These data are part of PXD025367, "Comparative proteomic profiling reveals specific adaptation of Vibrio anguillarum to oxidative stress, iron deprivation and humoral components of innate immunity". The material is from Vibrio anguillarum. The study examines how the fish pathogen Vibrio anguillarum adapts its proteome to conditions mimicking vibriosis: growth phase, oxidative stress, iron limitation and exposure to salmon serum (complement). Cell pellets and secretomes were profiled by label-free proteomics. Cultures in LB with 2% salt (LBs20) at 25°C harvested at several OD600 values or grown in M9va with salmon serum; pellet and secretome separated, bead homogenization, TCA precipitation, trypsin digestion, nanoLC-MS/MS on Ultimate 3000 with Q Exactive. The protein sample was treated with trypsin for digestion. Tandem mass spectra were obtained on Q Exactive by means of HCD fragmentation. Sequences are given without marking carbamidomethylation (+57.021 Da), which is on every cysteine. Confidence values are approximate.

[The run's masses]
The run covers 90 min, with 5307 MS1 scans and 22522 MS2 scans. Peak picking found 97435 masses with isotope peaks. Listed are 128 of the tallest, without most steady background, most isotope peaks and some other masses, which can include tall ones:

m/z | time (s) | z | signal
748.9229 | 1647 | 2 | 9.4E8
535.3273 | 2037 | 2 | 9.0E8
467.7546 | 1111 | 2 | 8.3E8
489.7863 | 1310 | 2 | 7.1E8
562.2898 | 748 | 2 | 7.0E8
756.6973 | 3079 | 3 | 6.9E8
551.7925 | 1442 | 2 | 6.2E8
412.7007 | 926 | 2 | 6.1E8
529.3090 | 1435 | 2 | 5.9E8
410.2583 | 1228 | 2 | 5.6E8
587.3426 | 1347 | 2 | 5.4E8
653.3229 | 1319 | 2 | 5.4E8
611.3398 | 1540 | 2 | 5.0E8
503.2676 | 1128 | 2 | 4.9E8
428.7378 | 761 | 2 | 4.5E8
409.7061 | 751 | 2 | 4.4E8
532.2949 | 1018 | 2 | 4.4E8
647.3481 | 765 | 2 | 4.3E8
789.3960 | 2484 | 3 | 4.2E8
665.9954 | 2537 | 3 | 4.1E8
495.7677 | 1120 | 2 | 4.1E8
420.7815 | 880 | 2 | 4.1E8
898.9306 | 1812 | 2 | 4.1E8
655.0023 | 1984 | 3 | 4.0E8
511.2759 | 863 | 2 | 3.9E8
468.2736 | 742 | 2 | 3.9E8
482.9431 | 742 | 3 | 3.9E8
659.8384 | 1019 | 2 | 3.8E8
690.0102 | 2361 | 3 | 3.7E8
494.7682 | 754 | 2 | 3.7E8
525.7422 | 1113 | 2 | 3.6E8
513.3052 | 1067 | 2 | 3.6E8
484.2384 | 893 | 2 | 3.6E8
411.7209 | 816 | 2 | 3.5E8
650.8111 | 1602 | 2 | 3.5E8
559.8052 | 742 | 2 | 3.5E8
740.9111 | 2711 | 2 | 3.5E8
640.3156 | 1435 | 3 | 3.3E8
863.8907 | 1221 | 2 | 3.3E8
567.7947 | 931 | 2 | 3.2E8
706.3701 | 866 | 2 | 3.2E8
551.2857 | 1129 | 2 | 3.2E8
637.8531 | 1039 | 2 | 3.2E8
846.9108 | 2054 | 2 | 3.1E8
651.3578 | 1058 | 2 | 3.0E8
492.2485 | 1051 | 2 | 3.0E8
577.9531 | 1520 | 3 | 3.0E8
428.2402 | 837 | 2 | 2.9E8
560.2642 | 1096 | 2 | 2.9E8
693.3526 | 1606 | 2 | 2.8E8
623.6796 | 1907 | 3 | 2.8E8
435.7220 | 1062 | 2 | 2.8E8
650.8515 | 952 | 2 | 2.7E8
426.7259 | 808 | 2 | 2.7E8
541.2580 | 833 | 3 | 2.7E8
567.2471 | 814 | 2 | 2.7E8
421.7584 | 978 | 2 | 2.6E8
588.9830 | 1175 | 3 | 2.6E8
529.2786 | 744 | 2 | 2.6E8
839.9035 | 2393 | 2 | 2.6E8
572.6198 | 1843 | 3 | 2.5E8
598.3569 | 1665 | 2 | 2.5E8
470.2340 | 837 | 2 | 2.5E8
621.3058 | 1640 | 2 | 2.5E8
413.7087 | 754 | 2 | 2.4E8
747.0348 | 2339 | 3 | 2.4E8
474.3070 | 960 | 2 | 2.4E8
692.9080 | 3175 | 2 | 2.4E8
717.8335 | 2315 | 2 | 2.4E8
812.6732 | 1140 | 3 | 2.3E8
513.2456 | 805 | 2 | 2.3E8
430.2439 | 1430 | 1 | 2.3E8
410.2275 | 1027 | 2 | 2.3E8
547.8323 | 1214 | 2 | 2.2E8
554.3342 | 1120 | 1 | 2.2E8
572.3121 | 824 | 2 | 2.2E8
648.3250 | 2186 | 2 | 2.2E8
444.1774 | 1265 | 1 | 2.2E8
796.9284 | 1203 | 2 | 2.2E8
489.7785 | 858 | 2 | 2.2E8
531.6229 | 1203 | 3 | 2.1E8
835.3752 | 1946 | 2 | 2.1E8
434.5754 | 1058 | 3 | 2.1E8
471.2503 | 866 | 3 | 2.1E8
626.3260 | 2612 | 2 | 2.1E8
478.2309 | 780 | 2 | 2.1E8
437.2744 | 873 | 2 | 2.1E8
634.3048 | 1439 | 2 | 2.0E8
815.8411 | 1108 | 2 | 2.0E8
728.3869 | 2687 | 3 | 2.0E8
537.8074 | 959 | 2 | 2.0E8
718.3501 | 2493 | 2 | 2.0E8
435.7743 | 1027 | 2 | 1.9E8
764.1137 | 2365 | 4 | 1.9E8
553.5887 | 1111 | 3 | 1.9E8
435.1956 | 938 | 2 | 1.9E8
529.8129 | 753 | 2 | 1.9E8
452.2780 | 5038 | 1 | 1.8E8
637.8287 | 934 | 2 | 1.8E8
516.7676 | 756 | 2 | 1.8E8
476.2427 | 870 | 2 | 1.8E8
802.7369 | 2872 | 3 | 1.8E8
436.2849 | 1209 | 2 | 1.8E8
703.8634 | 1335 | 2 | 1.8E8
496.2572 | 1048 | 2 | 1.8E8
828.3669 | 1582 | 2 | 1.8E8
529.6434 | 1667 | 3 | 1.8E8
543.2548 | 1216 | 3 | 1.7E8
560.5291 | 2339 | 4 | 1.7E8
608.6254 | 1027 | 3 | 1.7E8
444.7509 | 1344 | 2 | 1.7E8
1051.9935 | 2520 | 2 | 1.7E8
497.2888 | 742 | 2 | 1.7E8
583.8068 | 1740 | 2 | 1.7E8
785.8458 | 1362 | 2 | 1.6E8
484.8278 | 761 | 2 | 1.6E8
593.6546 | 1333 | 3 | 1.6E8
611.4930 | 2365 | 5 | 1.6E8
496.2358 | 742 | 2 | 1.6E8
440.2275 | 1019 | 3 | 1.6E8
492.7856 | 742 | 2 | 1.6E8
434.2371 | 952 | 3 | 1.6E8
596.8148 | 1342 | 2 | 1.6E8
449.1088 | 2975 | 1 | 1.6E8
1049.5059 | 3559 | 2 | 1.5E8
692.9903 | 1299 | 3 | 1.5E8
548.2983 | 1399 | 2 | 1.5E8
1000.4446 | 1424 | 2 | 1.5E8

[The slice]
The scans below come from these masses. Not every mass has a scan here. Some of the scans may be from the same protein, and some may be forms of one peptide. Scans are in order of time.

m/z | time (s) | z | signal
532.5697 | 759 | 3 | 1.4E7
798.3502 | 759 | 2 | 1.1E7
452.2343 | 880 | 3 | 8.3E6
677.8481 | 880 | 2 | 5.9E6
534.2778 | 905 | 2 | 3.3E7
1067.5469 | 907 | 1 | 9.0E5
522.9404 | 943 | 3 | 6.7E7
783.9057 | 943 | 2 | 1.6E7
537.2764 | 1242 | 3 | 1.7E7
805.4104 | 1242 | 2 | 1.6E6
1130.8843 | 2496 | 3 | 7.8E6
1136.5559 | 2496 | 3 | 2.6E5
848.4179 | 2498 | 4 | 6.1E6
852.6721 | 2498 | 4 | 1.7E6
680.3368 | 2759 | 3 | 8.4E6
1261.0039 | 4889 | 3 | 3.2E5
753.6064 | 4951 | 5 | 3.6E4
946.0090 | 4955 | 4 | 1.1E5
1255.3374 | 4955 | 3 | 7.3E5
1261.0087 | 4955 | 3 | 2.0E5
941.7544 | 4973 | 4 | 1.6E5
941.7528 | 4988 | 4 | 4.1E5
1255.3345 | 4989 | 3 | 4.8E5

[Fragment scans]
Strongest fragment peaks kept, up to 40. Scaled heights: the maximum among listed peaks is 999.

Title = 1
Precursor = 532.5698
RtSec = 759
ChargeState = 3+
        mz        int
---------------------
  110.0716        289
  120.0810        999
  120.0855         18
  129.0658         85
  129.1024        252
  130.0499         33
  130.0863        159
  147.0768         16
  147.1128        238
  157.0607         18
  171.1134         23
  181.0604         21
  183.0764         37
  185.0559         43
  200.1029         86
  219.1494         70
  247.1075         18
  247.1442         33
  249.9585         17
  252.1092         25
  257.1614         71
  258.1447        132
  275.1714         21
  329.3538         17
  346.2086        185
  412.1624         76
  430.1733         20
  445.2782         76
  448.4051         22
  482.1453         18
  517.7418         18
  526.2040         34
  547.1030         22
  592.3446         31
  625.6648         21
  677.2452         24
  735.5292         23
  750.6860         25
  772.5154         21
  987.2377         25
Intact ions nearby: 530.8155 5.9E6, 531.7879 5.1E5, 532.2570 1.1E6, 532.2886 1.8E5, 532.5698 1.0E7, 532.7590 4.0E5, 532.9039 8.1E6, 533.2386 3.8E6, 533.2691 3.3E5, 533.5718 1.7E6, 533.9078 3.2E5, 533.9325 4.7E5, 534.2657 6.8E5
Best hit: EYHNESDEFVAQK
P(correct): 99%
Alternatives: none
Assignments: {"110.0716": "immonium H", "120.0810": "immonium F", "129.1024": "y1-H2O", "130.0863": "y1-NH3", "147.1128": "y1", "171.1134": "int VA", "200.1029": "int AQ", "219.1494": "int FV-CO", "247.1442": "int FV", "252.1092": "int HN", "257.1614": "y2-H2O", "258.1447": "y2-NH3", "275.1714": "y2", "346.2086": "y3", "412.1624": "b3-H2O", "430.1733": "b3", "445.2782": "y4", "517.7418": "y9-H2O 2+", "526.2040": "b4-H2O", "592.3446": "y5"}

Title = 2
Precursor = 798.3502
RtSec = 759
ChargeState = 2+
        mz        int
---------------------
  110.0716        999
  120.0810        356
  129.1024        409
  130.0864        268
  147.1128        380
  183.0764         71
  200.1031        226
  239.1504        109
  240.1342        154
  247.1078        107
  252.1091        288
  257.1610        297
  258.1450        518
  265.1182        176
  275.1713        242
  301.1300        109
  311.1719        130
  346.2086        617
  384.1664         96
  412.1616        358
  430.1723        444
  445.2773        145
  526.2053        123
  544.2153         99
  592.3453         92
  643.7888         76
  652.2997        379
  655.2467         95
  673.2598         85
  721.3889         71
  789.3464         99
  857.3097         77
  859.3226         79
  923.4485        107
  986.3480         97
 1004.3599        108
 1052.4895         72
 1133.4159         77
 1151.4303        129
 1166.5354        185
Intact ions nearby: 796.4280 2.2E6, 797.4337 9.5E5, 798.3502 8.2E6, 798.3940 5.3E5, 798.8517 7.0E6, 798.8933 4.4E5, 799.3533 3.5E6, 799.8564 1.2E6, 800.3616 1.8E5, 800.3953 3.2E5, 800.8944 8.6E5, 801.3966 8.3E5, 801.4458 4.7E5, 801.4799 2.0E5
Same neutral mass as scan 1, in a different charge state and at about the same time. Recurring here: that scan's b3, y1, y2, y3, y4 and y5.
Best hit: EYHNESDEFVAQK
P(correct): 90%
Alternatives: none
Assignments: {"110.0716": "immonium H", "120.0810": "immonium F", "129.1024": "y1-H2O", "130.0864": "y1-NH3", "147.1128": "y1", "200.1031": "int AQ", "252.1091": "int HN", "257.1610": "y2-H2O", "258.1450": "y2-NH3", "265.1182": "a2", "275.1713": "y2", "301.1300": "int YH", "346.2086": "y3", "412.1616": "b3-H2O", "430.1723": "b3", "445.2773": "y4", "526.2053": "b4-H2O", "544.2153": "b4", "592.3453": "y5", "643.7888": "y11-NH3 2+", "652.2997": "y11 2+", "655.2467": "b5-H2O", "673.2598": "b5", "721.3889": "y6", "789.3464": "prec-H2O 2+", "857.3097": "b7-H2O", "923.4485": "y8", "986.3480": "b8-H2O", "1004.3599": "b8", "1052.4895": "y9", "1133.4159": "b9-H2O", "1151.4303": "b9", "1166.5354": "y10"}

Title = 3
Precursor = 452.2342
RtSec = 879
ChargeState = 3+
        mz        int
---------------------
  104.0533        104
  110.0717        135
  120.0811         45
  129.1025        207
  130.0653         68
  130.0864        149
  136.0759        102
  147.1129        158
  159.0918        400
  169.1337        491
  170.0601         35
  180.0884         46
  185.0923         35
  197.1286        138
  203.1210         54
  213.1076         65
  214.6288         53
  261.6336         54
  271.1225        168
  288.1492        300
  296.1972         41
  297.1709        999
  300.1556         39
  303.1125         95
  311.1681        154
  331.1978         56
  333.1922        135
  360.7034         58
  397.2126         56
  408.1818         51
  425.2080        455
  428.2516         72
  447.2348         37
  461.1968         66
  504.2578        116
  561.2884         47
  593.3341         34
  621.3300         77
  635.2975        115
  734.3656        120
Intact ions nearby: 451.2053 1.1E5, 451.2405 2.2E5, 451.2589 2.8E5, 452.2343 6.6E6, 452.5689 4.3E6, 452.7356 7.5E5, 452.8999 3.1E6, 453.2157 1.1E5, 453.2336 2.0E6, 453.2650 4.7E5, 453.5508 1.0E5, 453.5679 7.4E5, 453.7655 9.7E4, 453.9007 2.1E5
Best hit: MRHPVVMGNWK
P(correct): 99%
Alternatives: none
Assignments: {"104.0533": "immonium M", "110.0717": "immonium H", "129.1025": "y1-H2O", "130.0864": "y1-NH3", "147.1129": "y1", "159.0918": "immonium W", "169.1337": "int PV-CO", "197.1286": "int PV", "213.1076": "b3 2+", "261.6336": "b4 2+", "271.1225": "b2-NH3", "288.1492": "b2", "296.1972": "int PVV", "303.1125": "int MGN", "311.1681": "b5 2+", "333.1922": "y2", "360.7034": "b6 2+", "397.2126": "a3", "408.1818": "b3-NH3", "425.2080": "b3", "447.2348": "y3", "504.2578": "y4", "593.3341": "a5", "621.3300": "b5", "635.2975": "y5", "734.3656": "y6"}

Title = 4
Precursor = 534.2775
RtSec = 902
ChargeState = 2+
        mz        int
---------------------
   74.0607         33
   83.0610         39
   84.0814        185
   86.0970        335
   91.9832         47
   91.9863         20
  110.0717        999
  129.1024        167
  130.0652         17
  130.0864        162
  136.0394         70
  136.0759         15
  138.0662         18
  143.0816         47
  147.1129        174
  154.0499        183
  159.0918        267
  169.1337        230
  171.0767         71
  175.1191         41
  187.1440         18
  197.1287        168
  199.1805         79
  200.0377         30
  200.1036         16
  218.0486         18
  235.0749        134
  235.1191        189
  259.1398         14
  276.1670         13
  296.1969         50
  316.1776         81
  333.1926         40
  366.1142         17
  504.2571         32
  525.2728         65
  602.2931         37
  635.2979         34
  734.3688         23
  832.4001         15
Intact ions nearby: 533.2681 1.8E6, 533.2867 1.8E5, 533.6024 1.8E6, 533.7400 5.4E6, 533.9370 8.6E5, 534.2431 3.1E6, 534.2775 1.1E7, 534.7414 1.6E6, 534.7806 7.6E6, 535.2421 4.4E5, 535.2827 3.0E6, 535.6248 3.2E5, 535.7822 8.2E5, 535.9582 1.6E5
Compared with scan 3, this peptide measures about 287.14 Da lighter. Recurring here: that scan's y1, y2, y4, y5 and y6.
Best hit: HPVVMGNWK
P(correct): 99%
Alternatives: none
Assignments: {"84.0814": "immonium K-NH3", "110.0717": "immonium H", "129.1024": "y1-H2O", "130.0864": "y1-NH3", "147.1129": "y1", "159.0918": "immonium W", "169.1337": "int PV-CO", "197.1287": "int PV", "235.1191": "b2", "296.1969": "int PVV", "316.1776": "b3-H2O", "333.1926": "y2", "504.2571": "y4", "525.2728": "prec-H2O 2+", "635.2979": "y5", "734.3688": "y6"}

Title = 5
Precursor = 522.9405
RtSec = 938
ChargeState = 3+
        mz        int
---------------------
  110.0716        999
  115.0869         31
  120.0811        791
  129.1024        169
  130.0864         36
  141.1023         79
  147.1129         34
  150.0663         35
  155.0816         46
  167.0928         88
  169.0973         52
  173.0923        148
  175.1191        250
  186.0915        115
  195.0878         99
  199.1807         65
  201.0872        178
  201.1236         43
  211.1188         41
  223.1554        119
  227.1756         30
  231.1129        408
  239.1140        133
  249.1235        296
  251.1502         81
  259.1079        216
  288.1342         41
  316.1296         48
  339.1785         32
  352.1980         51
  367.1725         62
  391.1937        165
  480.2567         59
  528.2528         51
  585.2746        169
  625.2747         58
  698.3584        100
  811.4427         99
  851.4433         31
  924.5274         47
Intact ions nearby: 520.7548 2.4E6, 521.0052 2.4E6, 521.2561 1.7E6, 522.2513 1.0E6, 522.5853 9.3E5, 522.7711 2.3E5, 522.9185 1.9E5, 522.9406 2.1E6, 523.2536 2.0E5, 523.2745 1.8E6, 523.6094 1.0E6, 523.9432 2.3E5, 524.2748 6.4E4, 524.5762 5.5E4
Best hit: EFGATHIIIGHSER
P(correct): 99%
Alternatives: none
Assignments: {"110.0716": "immonium H", "120.0811": "immonium F", "155.0816": "int AT-H2O", "167.0928": "int GH-CO", "173.0923": "int AT", "175.1191": "y1", "195.0878": "int GH", "199.1807": "int II-CO", "211.1188": "int TH-CO", "223.1554": "int HI-CO", "227.1756": "int II", "239.1140": "int TH", "249.1235": "a2", "251.1502": "int HI", "259.1079": "b2-H2O", "316.1296": "b3-H2O", "352.1980": "int THI", "367.1725": "int GATH", "391.1937": "y3", "528.2528": "y4", "585.2746": "y5", "625.2747": "b6-H2O", "698.3584": "y6", "811.4427": "y7", "851.4433": "b8-H2O", "924.5274": "y8"}

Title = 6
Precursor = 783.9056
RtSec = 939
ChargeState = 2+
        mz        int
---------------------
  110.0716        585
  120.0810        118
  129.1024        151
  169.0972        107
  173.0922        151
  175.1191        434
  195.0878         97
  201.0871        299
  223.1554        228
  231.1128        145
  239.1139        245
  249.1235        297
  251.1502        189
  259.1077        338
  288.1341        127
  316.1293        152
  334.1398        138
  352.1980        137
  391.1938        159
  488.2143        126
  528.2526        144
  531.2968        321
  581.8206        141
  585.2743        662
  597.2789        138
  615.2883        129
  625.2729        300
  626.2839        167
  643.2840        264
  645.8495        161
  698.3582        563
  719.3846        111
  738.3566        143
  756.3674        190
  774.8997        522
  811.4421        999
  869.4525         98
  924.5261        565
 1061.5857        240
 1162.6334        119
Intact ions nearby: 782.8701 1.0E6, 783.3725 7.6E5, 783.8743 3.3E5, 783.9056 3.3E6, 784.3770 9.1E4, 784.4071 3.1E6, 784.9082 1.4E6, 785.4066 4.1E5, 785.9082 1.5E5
Same neutral mass as scan 5, at another charge and at about the same time. Recurring here: that scan's y1, y3, y4, y5, y6, y7 and y8.
Best hit: EFGATHIIIGHSER
P(correct): 99%
Alternatives: none
Assignments: {"110.0716": "immonium H", "120.0810": "immonium F", "173.0922": "int AT", "175.1191": "y1", "195.0878": "int GH", "223.1554": "int HI-CO", "239.1139": "int TH", "249.1235": "a2", "251.1502": "int HI", "259.1077": "b2-H2O", "316.1293": "b3-H2O", "334.1398": "b3", "352.1980": "int THI", "391.1938": "y3", "488.2143": "b5-H2O", "528.2526": "y4", "531.2968": "y9 2+", "581.8206": "y10 2+", "585.2743": "y5", "615.2883": "a6", "625.2729": "b6-H2O", "643.2840": "b6", "645.8495": "y12 2+", "698.3582": "y6", "719.3846": "y13 2+", "738.3566": "b7-H2O", "756.3674": "b7", "774.8997": "prec-H2O 2+", "811.4421": "y7", "869.4525": "b8", "924.5261": "y8", "1061.5857": "y9", "1162.6334": "y10"}

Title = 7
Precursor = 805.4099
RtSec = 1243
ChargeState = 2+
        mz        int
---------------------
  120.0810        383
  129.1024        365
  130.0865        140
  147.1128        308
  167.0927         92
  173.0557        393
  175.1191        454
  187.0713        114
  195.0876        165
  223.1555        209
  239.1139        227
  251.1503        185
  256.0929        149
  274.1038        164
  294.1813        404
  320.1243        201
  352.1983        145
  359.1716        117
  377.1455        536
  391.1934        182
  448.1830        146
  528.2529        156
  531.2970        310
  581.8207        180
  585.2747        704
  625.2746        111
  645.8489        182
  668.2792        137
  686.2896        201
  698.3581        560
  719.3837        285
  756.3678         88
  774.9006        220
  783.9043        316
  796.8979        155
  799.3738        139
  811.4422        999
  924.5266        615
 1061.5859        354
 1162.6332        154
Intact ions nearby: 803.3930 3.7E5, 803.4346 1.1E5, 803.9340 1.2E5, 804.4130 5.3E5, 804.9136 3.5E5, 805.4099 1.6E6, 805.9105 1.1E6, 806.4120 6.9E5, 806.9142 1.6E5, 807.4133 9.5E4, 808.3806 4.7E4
Compared with scan 5, the neutral mass is about 43.01 Da heavier. Shared peaks include scan 5's y1, y3, y4, y5, y6, y7 and y8.
Best hit: [Carbamyl]-EFGATHIIIGHSER
P(correct): 90%
Alternatives: none
Assignments: {"120.0810": "immonium F", "167.0927": "int GH-CO", "173.0557": "b1", "175.1191": "y1", "195.0876": "int GH", "223.1555": "int HI-CO", "239.1139": "int TH", "251.1503": "int HI", "320.1243": "b2", "352.1983": "int THI", "377.1455": "b3", "391.1934": "y3", "448.1830": "b4", "528.2529": "y4", "531.2970": "y9 2+", "581.8207": "y10 2+", "585.2747": "y5", "645.8489": "y12 2+", "668.2792": "b6-H2O", "686.2896": "b6", "698.3581": "y6", "719.3837": "y13 2+", "796.8979": "prec-NH3 2+", "799.3738": "b7", "811.4422": "y7", "924.5266": "y8", "1061.5859": "y9", "1162.6332": "y10"}

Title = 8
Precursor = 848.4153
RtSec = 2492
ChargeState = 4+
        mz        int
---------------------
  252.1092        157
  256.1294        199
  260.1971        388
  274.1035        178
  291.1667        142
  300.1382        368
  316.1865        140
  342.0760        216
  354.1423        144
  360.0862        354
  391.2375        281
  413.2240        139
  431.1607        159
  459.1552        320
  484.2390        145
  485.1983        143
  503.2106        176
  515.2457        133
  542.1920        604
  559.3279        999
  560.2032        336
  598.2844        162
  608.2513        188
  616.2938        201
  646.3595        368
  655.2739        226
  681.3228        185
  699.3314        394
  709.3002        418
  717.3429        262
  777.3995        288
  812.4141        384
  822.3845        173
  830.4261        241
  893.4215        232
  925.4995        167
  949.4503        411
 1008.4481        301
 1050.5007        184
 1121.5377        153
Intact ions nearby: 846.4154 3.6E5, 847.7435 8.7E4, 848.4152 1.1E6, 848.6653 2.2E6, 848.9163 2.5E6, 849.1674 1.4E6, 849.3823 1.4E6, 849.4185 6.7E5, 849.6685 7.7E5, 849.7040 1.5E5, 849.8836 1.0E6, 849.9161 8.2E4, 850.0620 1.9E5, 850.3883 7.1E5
Best hit: TLTDAGSAIILGAQNSDVHNSGAFTGDMSPAMLK
P(correct): 90%
Alternatives: none
Assignments: {"252.1092": "int HN", "256.1294": "int SPA", "260.1971": "y2", "274.1035": "int TGD", "300.1382": "int PAM", "316.1865": "b3", "391.2375": "y3", "413.2240": "int PAML", "431.1607": "int DMSP", "484.2390": "b5-H2O", "559.3279": "y5", "646.3595": "y6", "699.3314": "b8-H2O", "717.3429": "b8", "777.3995": "y7", "812.4141": "b9-H2O", "830.4261": "b9", "925.4995": "b10-H2O", "949.4503": "y9", "1050.5007": "y10"}
Likely co-fragmented peptide: CSEVTLDAITSDDSGK, charge 2, m/z 849.38; its peaks: y3 291.1667, y6 608.2513, y7 709.3002, y8 822.3845, y9 893.4215, y10 1008.4481, y11 1121.5377

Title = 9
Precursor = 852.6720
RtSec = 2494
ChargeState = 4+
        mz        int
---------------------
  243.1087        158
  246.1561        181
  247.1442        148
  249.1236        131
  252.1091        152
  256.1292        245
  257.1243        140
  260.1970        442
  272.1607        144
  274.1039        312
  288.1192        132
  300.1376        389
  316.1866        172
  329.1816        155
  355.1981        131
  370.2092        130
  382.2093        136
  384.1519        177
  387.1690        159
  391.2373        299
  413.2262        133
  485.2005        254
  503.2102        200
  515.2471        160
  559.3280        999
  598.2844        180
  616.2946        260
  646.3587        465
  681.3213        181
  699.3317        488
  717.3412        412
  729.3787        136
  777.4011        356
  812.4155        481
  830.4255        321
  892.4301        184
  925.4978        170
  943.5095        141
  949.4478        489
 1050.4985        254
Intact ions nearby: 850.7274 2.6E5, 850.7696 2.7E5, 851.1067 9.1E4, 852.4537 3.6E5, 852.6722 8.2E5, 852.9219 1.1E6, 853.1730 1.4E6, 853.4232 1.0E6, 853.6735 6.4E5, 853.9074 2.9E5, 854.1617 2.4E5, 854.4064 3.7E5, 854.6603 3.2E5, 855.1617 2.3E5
Best hit: TLTDAGSAIILGAQNSDVH[Oxidation]NSGAFTGDMSPAMLK via the M+1 peak
P(correct): 90%
Alternatives: none
Assignments: {"243.1087": "int QN", "249.1236": "int FT", "256.1292": "int SPA", "257.1243": "int GAQ", "260.1970": "y2", "272.1607": "int SAI", "274.1039": "int TGD", "288.1192": "int TDA", "300.1376": "int PAM", "316.1866": "b3", "329.1816": "int GSAI", "370.2092": "int LGAQ", "387.1690": "int MSPA", "391.2373": "y3", "559.3280": "y5", "646.3587": "y6", "699.3317": "b8-H2O", "717.3412": "b8", "777.4011": "y7", "812.4155": "b9-H2O", "830.4255": "b9", "892.4301": "y8", "925.4978": "b10-H2O", "943.5095": "b10", "949.4478": "y9", "1050.4985": "y10"}

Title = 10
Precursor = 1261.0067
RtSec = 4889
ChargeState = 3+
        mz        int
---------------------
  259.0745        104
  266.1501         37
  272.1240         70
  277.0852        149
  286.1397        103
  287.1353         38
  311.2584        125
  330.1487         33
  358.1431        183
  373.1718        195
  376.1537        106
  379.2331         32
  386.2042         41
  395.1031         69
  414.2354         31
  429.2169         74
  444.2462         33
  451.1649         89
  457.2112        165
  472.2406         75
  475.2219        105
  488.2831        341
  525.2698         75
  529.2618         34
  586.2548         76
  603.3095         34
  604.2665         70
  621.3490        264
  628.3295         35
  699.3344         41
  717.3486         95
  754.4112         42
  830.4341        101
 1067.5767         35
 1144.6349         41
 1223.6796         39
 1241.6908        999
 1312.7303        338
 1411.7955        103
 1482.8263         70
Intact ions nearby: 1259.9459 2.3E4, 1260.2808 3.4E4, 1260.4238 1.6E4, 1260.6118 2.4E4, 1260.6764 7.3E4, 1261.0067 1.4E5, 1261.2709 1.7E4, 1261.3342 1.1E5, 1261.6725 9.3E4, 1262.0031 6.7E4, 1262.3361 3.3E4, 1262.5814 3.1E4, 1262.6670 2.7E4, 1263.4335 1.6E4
Best hit: EM[Oxidation]VVELLNGLNAELEGVTGVDVAVAPPALFIDLAER via the M+1 peak
P(correct): 75%
Alternatives: EM[Oxidation]VVELLN[Deamidated]GLNAELEGVTGVDVAVAPPALFIDLAER 10%
The 1 Da shift has two readings: isotope or deamidation.
Assignments (best match): {"259.0745": "b2-H2O", "266.1501": "int APP", "272.1240": "int GVD", "277.0852": "b2", "286.1397": "int EGV", "287.1353": "y2-NH3", "358.1431": "b3-H2O", "373.1718": "int TGVD", "376.1537": "b3", "379.2331": "int PPAL", "457.2112": "b4-H2O", "475.2219": "b4", "488.2831": "y4", "586.2548": "b5-H2O", "603.3095": "y5", "604.2665": "b5", "621.3490": "y11 2+", "699.3344": "b6-H2O", "717.3486": "b6", "830.4341": "b7", "1144.6349": "y10", "1223.6796": "y11-H2O", "1241.6908": "y11", "1312.7303": "y12", "1411.7955": "y13", "1482.8263": "y14"}

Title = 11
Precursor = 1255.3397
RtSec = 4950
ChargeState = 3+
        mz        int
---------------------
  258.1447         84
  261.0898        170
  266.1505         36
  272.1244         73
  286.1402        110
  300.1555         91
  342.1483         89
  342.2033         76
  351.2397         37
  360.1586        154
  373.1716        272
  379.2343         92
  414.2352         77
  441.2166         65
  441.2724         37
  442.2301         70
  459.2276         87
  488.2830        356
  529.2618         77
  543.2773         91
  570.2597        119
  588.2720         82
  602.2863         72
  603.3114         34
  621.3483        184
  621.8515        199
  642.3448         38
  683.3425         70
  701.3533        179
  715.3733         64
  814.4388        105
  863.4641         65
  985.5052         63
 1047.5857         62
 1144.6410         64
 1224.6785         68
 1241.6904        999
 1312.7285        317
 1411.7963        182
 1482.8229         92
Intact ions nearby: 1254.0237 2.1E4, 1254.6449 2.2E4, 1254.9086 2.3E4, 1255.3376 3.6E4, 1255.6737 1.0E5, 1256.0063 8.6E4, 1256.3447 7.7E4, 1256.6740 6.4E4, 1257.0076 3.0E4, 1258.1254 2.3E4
Best hit: EMVVELLNGLNAELEGVTGVDVAVAPPALFIDLAER
P(correct): 90%
Alternatives: none
Assignments: {"258.1447": "int GVT", "261.0898": "b2", "266.1505": "int APP", "272.1244": "int GVD", "286.1402": "int EGV", "300.1555": "int LEG", "342.1483": "b3-H2O", "342.2033": "int VEL", "360.1586": "b3", "373.1716": "int TGVD", "379.2343": "int PPAL", "441.2166": "b4-H2O", "441.2724": "int VVEL", "459.2276": "b4", "488.2830": "y4", "570.2597": "b5-H2O", "588.2720": "b5", "603.3114": "y5", "621.3483": "y11 2+", "621.8515": "y11 2+ 13C", "683.3425": "b6-H2O", "701.3533": "b6", "814.4388": "b7", "863.4641": "y7", "985.5052": "b9", "1047.5857": "y9", "1144.6410": "y10", "1241.6904": "y11", "1312.7285": "y12", "1411.7963": "y13", "1482.8229": "y14"}

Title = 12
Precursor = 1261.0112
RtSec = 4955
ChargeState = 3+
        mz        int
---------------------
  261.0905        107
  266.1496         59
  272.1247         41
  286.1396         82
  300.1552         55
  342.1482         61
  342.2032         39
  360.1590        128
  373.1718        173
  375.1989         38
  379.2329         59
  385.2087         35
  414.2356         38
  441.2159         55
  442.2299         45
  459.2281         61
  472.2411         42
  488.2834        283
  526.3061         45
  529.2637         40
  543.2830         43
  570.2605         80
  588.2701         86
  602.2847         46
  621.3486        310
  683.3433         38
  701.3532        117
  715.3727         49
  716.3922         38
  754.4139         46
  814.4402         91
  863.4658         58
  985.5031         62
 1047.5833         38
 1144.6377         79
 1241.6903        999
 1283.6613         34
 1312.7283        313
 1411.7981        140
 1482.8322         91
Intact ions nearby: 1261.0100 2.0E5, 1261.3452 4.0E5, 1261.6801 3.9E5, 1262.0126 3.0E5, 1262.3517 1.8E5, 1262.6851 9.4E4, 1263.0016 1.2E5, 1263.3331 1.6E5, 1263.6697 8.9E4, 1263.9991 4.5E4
Best hit: EMVVELLNGLNAELEGVTGVDVAVAP[Oxidation]PALFIDLAER via the M+1 peak
P(correct): 85%
Alternatives: none
Assignments: {"261.0905": "b2", "272.1247": "int GVD", "286.1396": "int EGV", "300.1552": "int LEG", "342.1482": "b3-H2O", "342.2032": "int VEL", "360.1590": "b3", "373.1718": "int TGVD", "375.1989": "y3", "385.2087": "int VDVA", "441.2159": "b4-H2O", "459.2281": "b4", "488.2834": "y4", "570.2605": "b5-H2O", "588.2701": "b5", "683.3433": "b6-H2O", "701.3532": "b6", "716.3922": "y6", "814.4402": "b7", "863.4658": "y7", "985.5031": "b9", "1047.5833": "y9", "1144.6377": "y10", "1283.6613": "b12"}

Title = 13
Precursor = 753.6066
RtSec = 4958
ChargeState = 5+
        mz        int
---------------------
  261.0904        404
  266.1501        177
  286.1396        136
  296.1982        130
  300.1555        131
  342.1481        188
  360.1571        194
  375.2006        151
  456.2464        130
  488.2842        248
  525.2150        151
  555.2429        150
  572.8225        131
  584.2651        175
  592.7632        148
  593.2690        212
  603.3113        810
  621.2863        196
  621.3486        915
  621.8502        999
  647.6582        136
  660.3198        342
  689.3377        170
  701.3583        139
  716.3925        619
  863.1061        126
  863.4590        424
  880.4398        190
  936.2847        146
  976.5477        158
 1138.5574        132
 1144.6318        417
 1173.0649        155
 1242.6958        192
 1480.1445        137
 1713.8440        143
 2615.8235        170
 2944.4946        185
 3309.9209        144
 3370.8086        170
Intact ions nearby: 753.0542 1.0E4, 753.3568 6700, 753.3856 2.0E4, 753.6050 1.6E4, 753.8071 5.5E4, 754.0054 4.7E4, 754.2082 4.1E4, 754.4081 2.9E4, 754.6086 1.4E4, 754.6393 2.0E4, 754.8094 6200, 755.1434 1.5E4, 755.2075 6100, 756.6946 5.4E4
The same neutral mass as scan 11, at another charge and at about the same time. Shared peaks include that scan's b2, b3, b6, y4, y5, y7, y10 and y11 2+.
Best hit: EMVVELLNGLNAELEGVTGVDVAVAPPALFIDLAER
P(correct): 90%
Alternatives: none
Assignments: {"261.0904": "b2", "266.1501": "int APP", "286.1396": "int EGV", "300.1555": "int LEG", "342.1481": "b3-H2O", "360.1571": "b3", "375.2006": "y3", "488.2842": "y4", "572.8225": "y10 2+", "603.3113": "y5", "621.3486": "y11 2+", "621.8502": "y11 2+ 13C", "701.3583": "b6", "716.3925": "y6", "863.4590": "y7", "976.5477": "y8", "1144.6318": "y10"}

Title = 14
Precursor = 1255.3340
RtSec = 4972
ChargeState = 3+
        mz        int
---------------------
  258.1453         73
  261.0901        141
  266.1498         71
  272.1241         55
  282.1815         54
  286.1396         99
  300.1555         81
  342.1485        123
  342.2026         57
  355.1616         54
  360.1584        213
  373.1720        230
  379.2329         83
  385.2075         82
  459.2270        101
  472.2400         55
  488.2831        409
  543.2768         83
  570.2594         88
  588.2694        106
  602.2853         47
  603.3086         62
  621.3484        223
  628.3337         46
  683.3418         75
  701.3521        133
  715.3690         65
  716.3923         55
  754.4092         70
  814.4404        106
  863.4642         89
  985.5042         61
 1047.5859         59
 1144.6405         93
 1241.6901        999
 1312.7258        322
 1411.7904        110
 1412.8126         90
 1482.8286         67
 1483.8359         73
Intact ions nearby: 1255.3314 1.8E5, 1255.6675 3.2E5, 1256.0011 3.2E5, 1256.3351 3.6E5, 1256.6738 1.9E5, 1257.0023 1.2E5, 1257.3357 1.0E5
The same neutral mass as scan 13, at another charge and at about the same time. Shared peaks include that scan's b3, b6, y4, y5, y6, y7, y10 and y11 2+.
Best hit: EMVVELLNGLNAELEGVTGVDVAVAPPALFIDLAER
P(correct): 90%
Alternatives: none
Assignments: {"258.1453": "int GVT", "261.0901": "b2", "266.1498": "int APP", "272.1241": "int GVD", "282.1815": "int PAL", "286.1396": "int EGV", "300.1555": "int LEG", "342.1485": "b3-H2O", "342.2026": "int VEL", "360.1584": "b3", "373.1720": "int TGVD", "379.2329": "int PPAL", "385.2075": "int VDVA", "459.2270": "b4", "488.2831": "y4", "570.2594": "b5-H2O", "588.2694": "b5", "603.3086": "y5", "621.3484": "y11 2+", "683.3418": "b6-H2O", "701.3521": "b6", "716.3923": "y6", "814.4404": "b7", "863.4642": "y7", "985.5042": "b9", "1047.5859": "y9", "1144.6405": "y10", "1241.6901": "y11", "1312.7258": "y12", "1411.7904": "y13", "1482.8286": "y14", "1483.8359": "y14 13C"}

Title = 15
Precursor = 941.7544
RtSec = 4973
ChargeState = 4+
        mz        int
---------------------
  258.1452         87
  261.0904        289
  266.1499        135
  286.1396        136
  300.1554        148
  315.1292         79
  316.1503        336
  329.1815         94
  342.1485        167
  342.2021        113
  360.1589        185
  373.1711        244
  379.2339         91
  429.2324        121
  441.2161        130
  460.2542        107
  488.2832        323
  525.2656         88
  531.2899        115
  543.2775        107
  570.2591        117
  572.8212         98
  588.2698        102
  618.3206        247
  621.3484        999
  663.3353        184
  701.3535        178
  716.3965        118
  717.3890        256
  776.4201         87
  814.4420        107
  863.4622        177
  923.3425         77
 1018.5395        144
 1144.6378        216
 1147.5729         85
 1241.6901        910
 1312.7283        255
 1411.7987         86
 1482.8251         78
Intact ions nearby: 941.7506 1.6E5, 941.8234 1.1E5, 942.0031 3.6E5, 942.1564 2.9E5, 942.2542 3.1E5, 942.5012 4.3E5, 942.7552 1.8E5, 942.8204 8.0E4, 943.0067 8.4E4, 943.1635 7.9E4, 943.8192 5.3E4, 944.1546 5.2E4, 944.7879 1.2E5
The same neutral mass as scan 13, at another charge and at about the same time. Recurring here: that scan's b3, b6, y4, y6, y7, y10, y10 2+ and y11 2+.
Best hit: EMVVELLNGLNAELEGVTGVDVAVAPPALFIDLAER
P(correct): 90%
Alternatives: none
Assignments: {"258.1452": "int GVT", "261.0904": "b2", "266.1499": "int APP", "286.1396": "int EGV", "300.1554": "int LEG", "315.1292": "int NAE", "342.1485": "b3-H2O", "342.2021": "int VEL", "360.1589": "b3", "373.1711": "int TGVD", "379.2339": "int PPAL", "441.2161": "b4-H2O", "488.2832": "y4", "570.2591": "b5-H2O", "572.8212": "y10 2+", "588.2698": "b5", "621.3484": "y11 2+", "701.3535": "b6", "716.3965": "y6", "814.4420": "b7", "863.4622": "y7", "1144.6378": "y10", "1241.6901": "y11", "1312.7283": "y12", "1411.7987": "y13", "1482.8251": "y14"}

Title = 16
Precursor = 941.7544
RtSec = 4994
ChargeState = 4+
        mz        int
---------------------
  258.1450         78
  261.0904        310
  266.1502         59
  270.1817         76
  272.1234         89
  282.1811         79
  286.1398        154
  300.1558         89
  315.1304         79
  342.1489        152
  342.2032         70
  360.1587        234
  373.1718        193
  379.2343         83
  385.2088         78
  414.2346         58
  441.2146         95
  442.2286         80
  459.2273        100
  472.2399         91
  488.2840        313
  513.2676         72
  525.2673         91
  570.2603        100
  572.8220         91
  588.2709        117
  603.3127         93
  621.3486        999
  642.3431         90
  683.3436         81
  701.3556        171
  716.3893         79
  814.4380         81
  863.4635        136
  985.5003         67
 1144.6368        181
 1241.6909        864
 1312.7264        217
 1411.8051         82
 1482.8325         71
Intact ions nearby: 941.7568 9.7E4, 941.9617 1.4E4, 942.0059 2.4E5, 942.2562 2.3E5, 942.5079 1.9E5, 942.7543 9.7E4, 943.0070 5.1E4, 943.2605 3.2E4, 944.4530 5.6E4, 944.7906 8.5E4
The same precursor as scan 15 and at about the same time. Recurring here: that scan's y7, y10, y10 2+, y11, y11 2+, y12, y13 and y14.
Best hit: EMVVELLNGLNAELEGVTGVDVAVAPPALFIDLAER
P(correct): 90%
Alternatives: none
Assignments: {"258.1450": "int GVT", "261.0904": "b2", "266.1502": "int APP", "270.1817": "int VAV", "272.1234": "int GVD", "282.1811": "int PAL", "286.1398": "int EGV", "300.1558": "int LEG", "315.1304": "int NAE", "342.1489": "b3-H2O", "342.2032": "int VEL", "360.1587": "b3", "373.1718": "int TGVD", "379.2343": "int PPAL", "385.2088": "int VDVA", "441.2146": "b4-H2O", "459.2273": "b4", "488.2840": "y4", "570.2603": "b5-H2O", "572.8220": "y10 2+", "588.2709": "b5", "603.3127": "y5", "621.3486": "y11 2+", "683.3436": "b6-H2O", "701.3556": "b6", "716.3893": "y6", "814.4380": "b7", "863.4635": "y7", "985.5003": "b9", "1144.6368": "y10", "1241.6909": "y11", "1312.7264": "y12", "1411.8051": "y13", "1482.8325": "y14"}

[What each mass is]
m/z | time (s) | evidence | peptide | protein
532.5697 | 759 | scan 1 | EYHNESDEFVAQK | tpiA
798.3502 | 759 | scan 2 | EYHNESDEFVAQK | tpiA
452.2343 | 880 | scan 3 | MRHPVVMGNWK | tpiA
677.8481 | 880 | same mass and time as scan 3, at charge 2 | MRHPVVMGNWK | tpiA
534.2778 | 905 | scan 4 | HPVVMGNWK | tpiA
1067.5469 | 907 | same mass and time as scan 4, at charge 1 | HPVVMGNWK | tpiA
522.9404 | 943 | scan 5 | EFGATHIIIGHSER | tpiA
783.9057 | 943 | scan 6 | EFGATHIIIGHSER | tpiA
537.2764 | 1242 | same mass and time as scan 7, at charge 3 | [Carbamyl]-EFGATHIIIGHSER | tpiA
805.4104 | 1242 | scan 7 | [Carbamyl]-EFGATHIIIGHSER | tpiA
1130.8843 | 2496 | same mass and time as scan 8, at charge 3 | TLTDAGSAIILGAQNSDVHNSGAFTGDMSPAMLK | tpiA
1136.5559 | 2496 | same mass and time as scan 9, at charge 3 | TLTDAGSAIILGAQNSDVH[Oxidation]NSGAFTGDMSPAMLK via the M+1 peak | tpiA
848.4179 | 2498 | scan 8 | TLTDAGSAIILGAQNSDVHNSGAFTGDMSPAMLK | tpiA
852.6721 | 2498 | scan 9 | TLTDAGSAIILGAQNSDVH[Oxidation]NSGAFTGDMSPAMLK via the M+1 peak | tpiA
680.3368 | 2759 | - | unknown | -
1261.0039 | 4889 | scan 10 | EM[Oxidation]VVELLNGLNAELEGVTGVDVAVAPPALFIDLAER via the M+1 peak (uncertain) | tpiA
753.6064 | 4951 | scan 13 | EMVVELLNGLNAELEGVTGVDVAVAPPALFIDLAER | tpiA
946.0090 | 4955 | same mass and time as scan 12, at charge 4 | EMVVELLNGLNAELEGVTGVDVAVAP[Oxidation]PALFIDLAER via the M+1 peak | tpiA
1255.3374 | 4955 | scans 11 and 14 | EMVVELLNGLNAELEGVTGVDVAVAPPALFIDLAER | tpiA
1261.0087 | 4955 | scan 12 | EMVVELLNGLNAELEGVTGVDVAVAP[Oxidation]PALFIDLAER via the M+1 peak | tpiA
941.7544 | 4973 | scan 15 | EMVVELLNGLNAELEGVTGVDVAVAPPALFIDLAER | tpiA
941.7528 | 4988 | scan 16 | EMVVELLNGLNAELEGVTGVDVAVAPPALFIDLAER | tpiA
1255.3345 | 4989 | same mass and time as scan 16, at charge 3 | EMVVELLNGLNAELEGVTGVDVAVAPPALFIDLAER | tpiA

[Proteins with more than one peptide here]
- Scans 1, 2, 3, 4, 5, 6, 7, 8, 9, 10, 11, 12, 13, 14, 15 and 16: 6 peptides of Triosephosphate isomerase (tpiA, A0A1Q1LNH0). These scans cover residues 1-11, 17-100 and 102-114 of its 257 residues.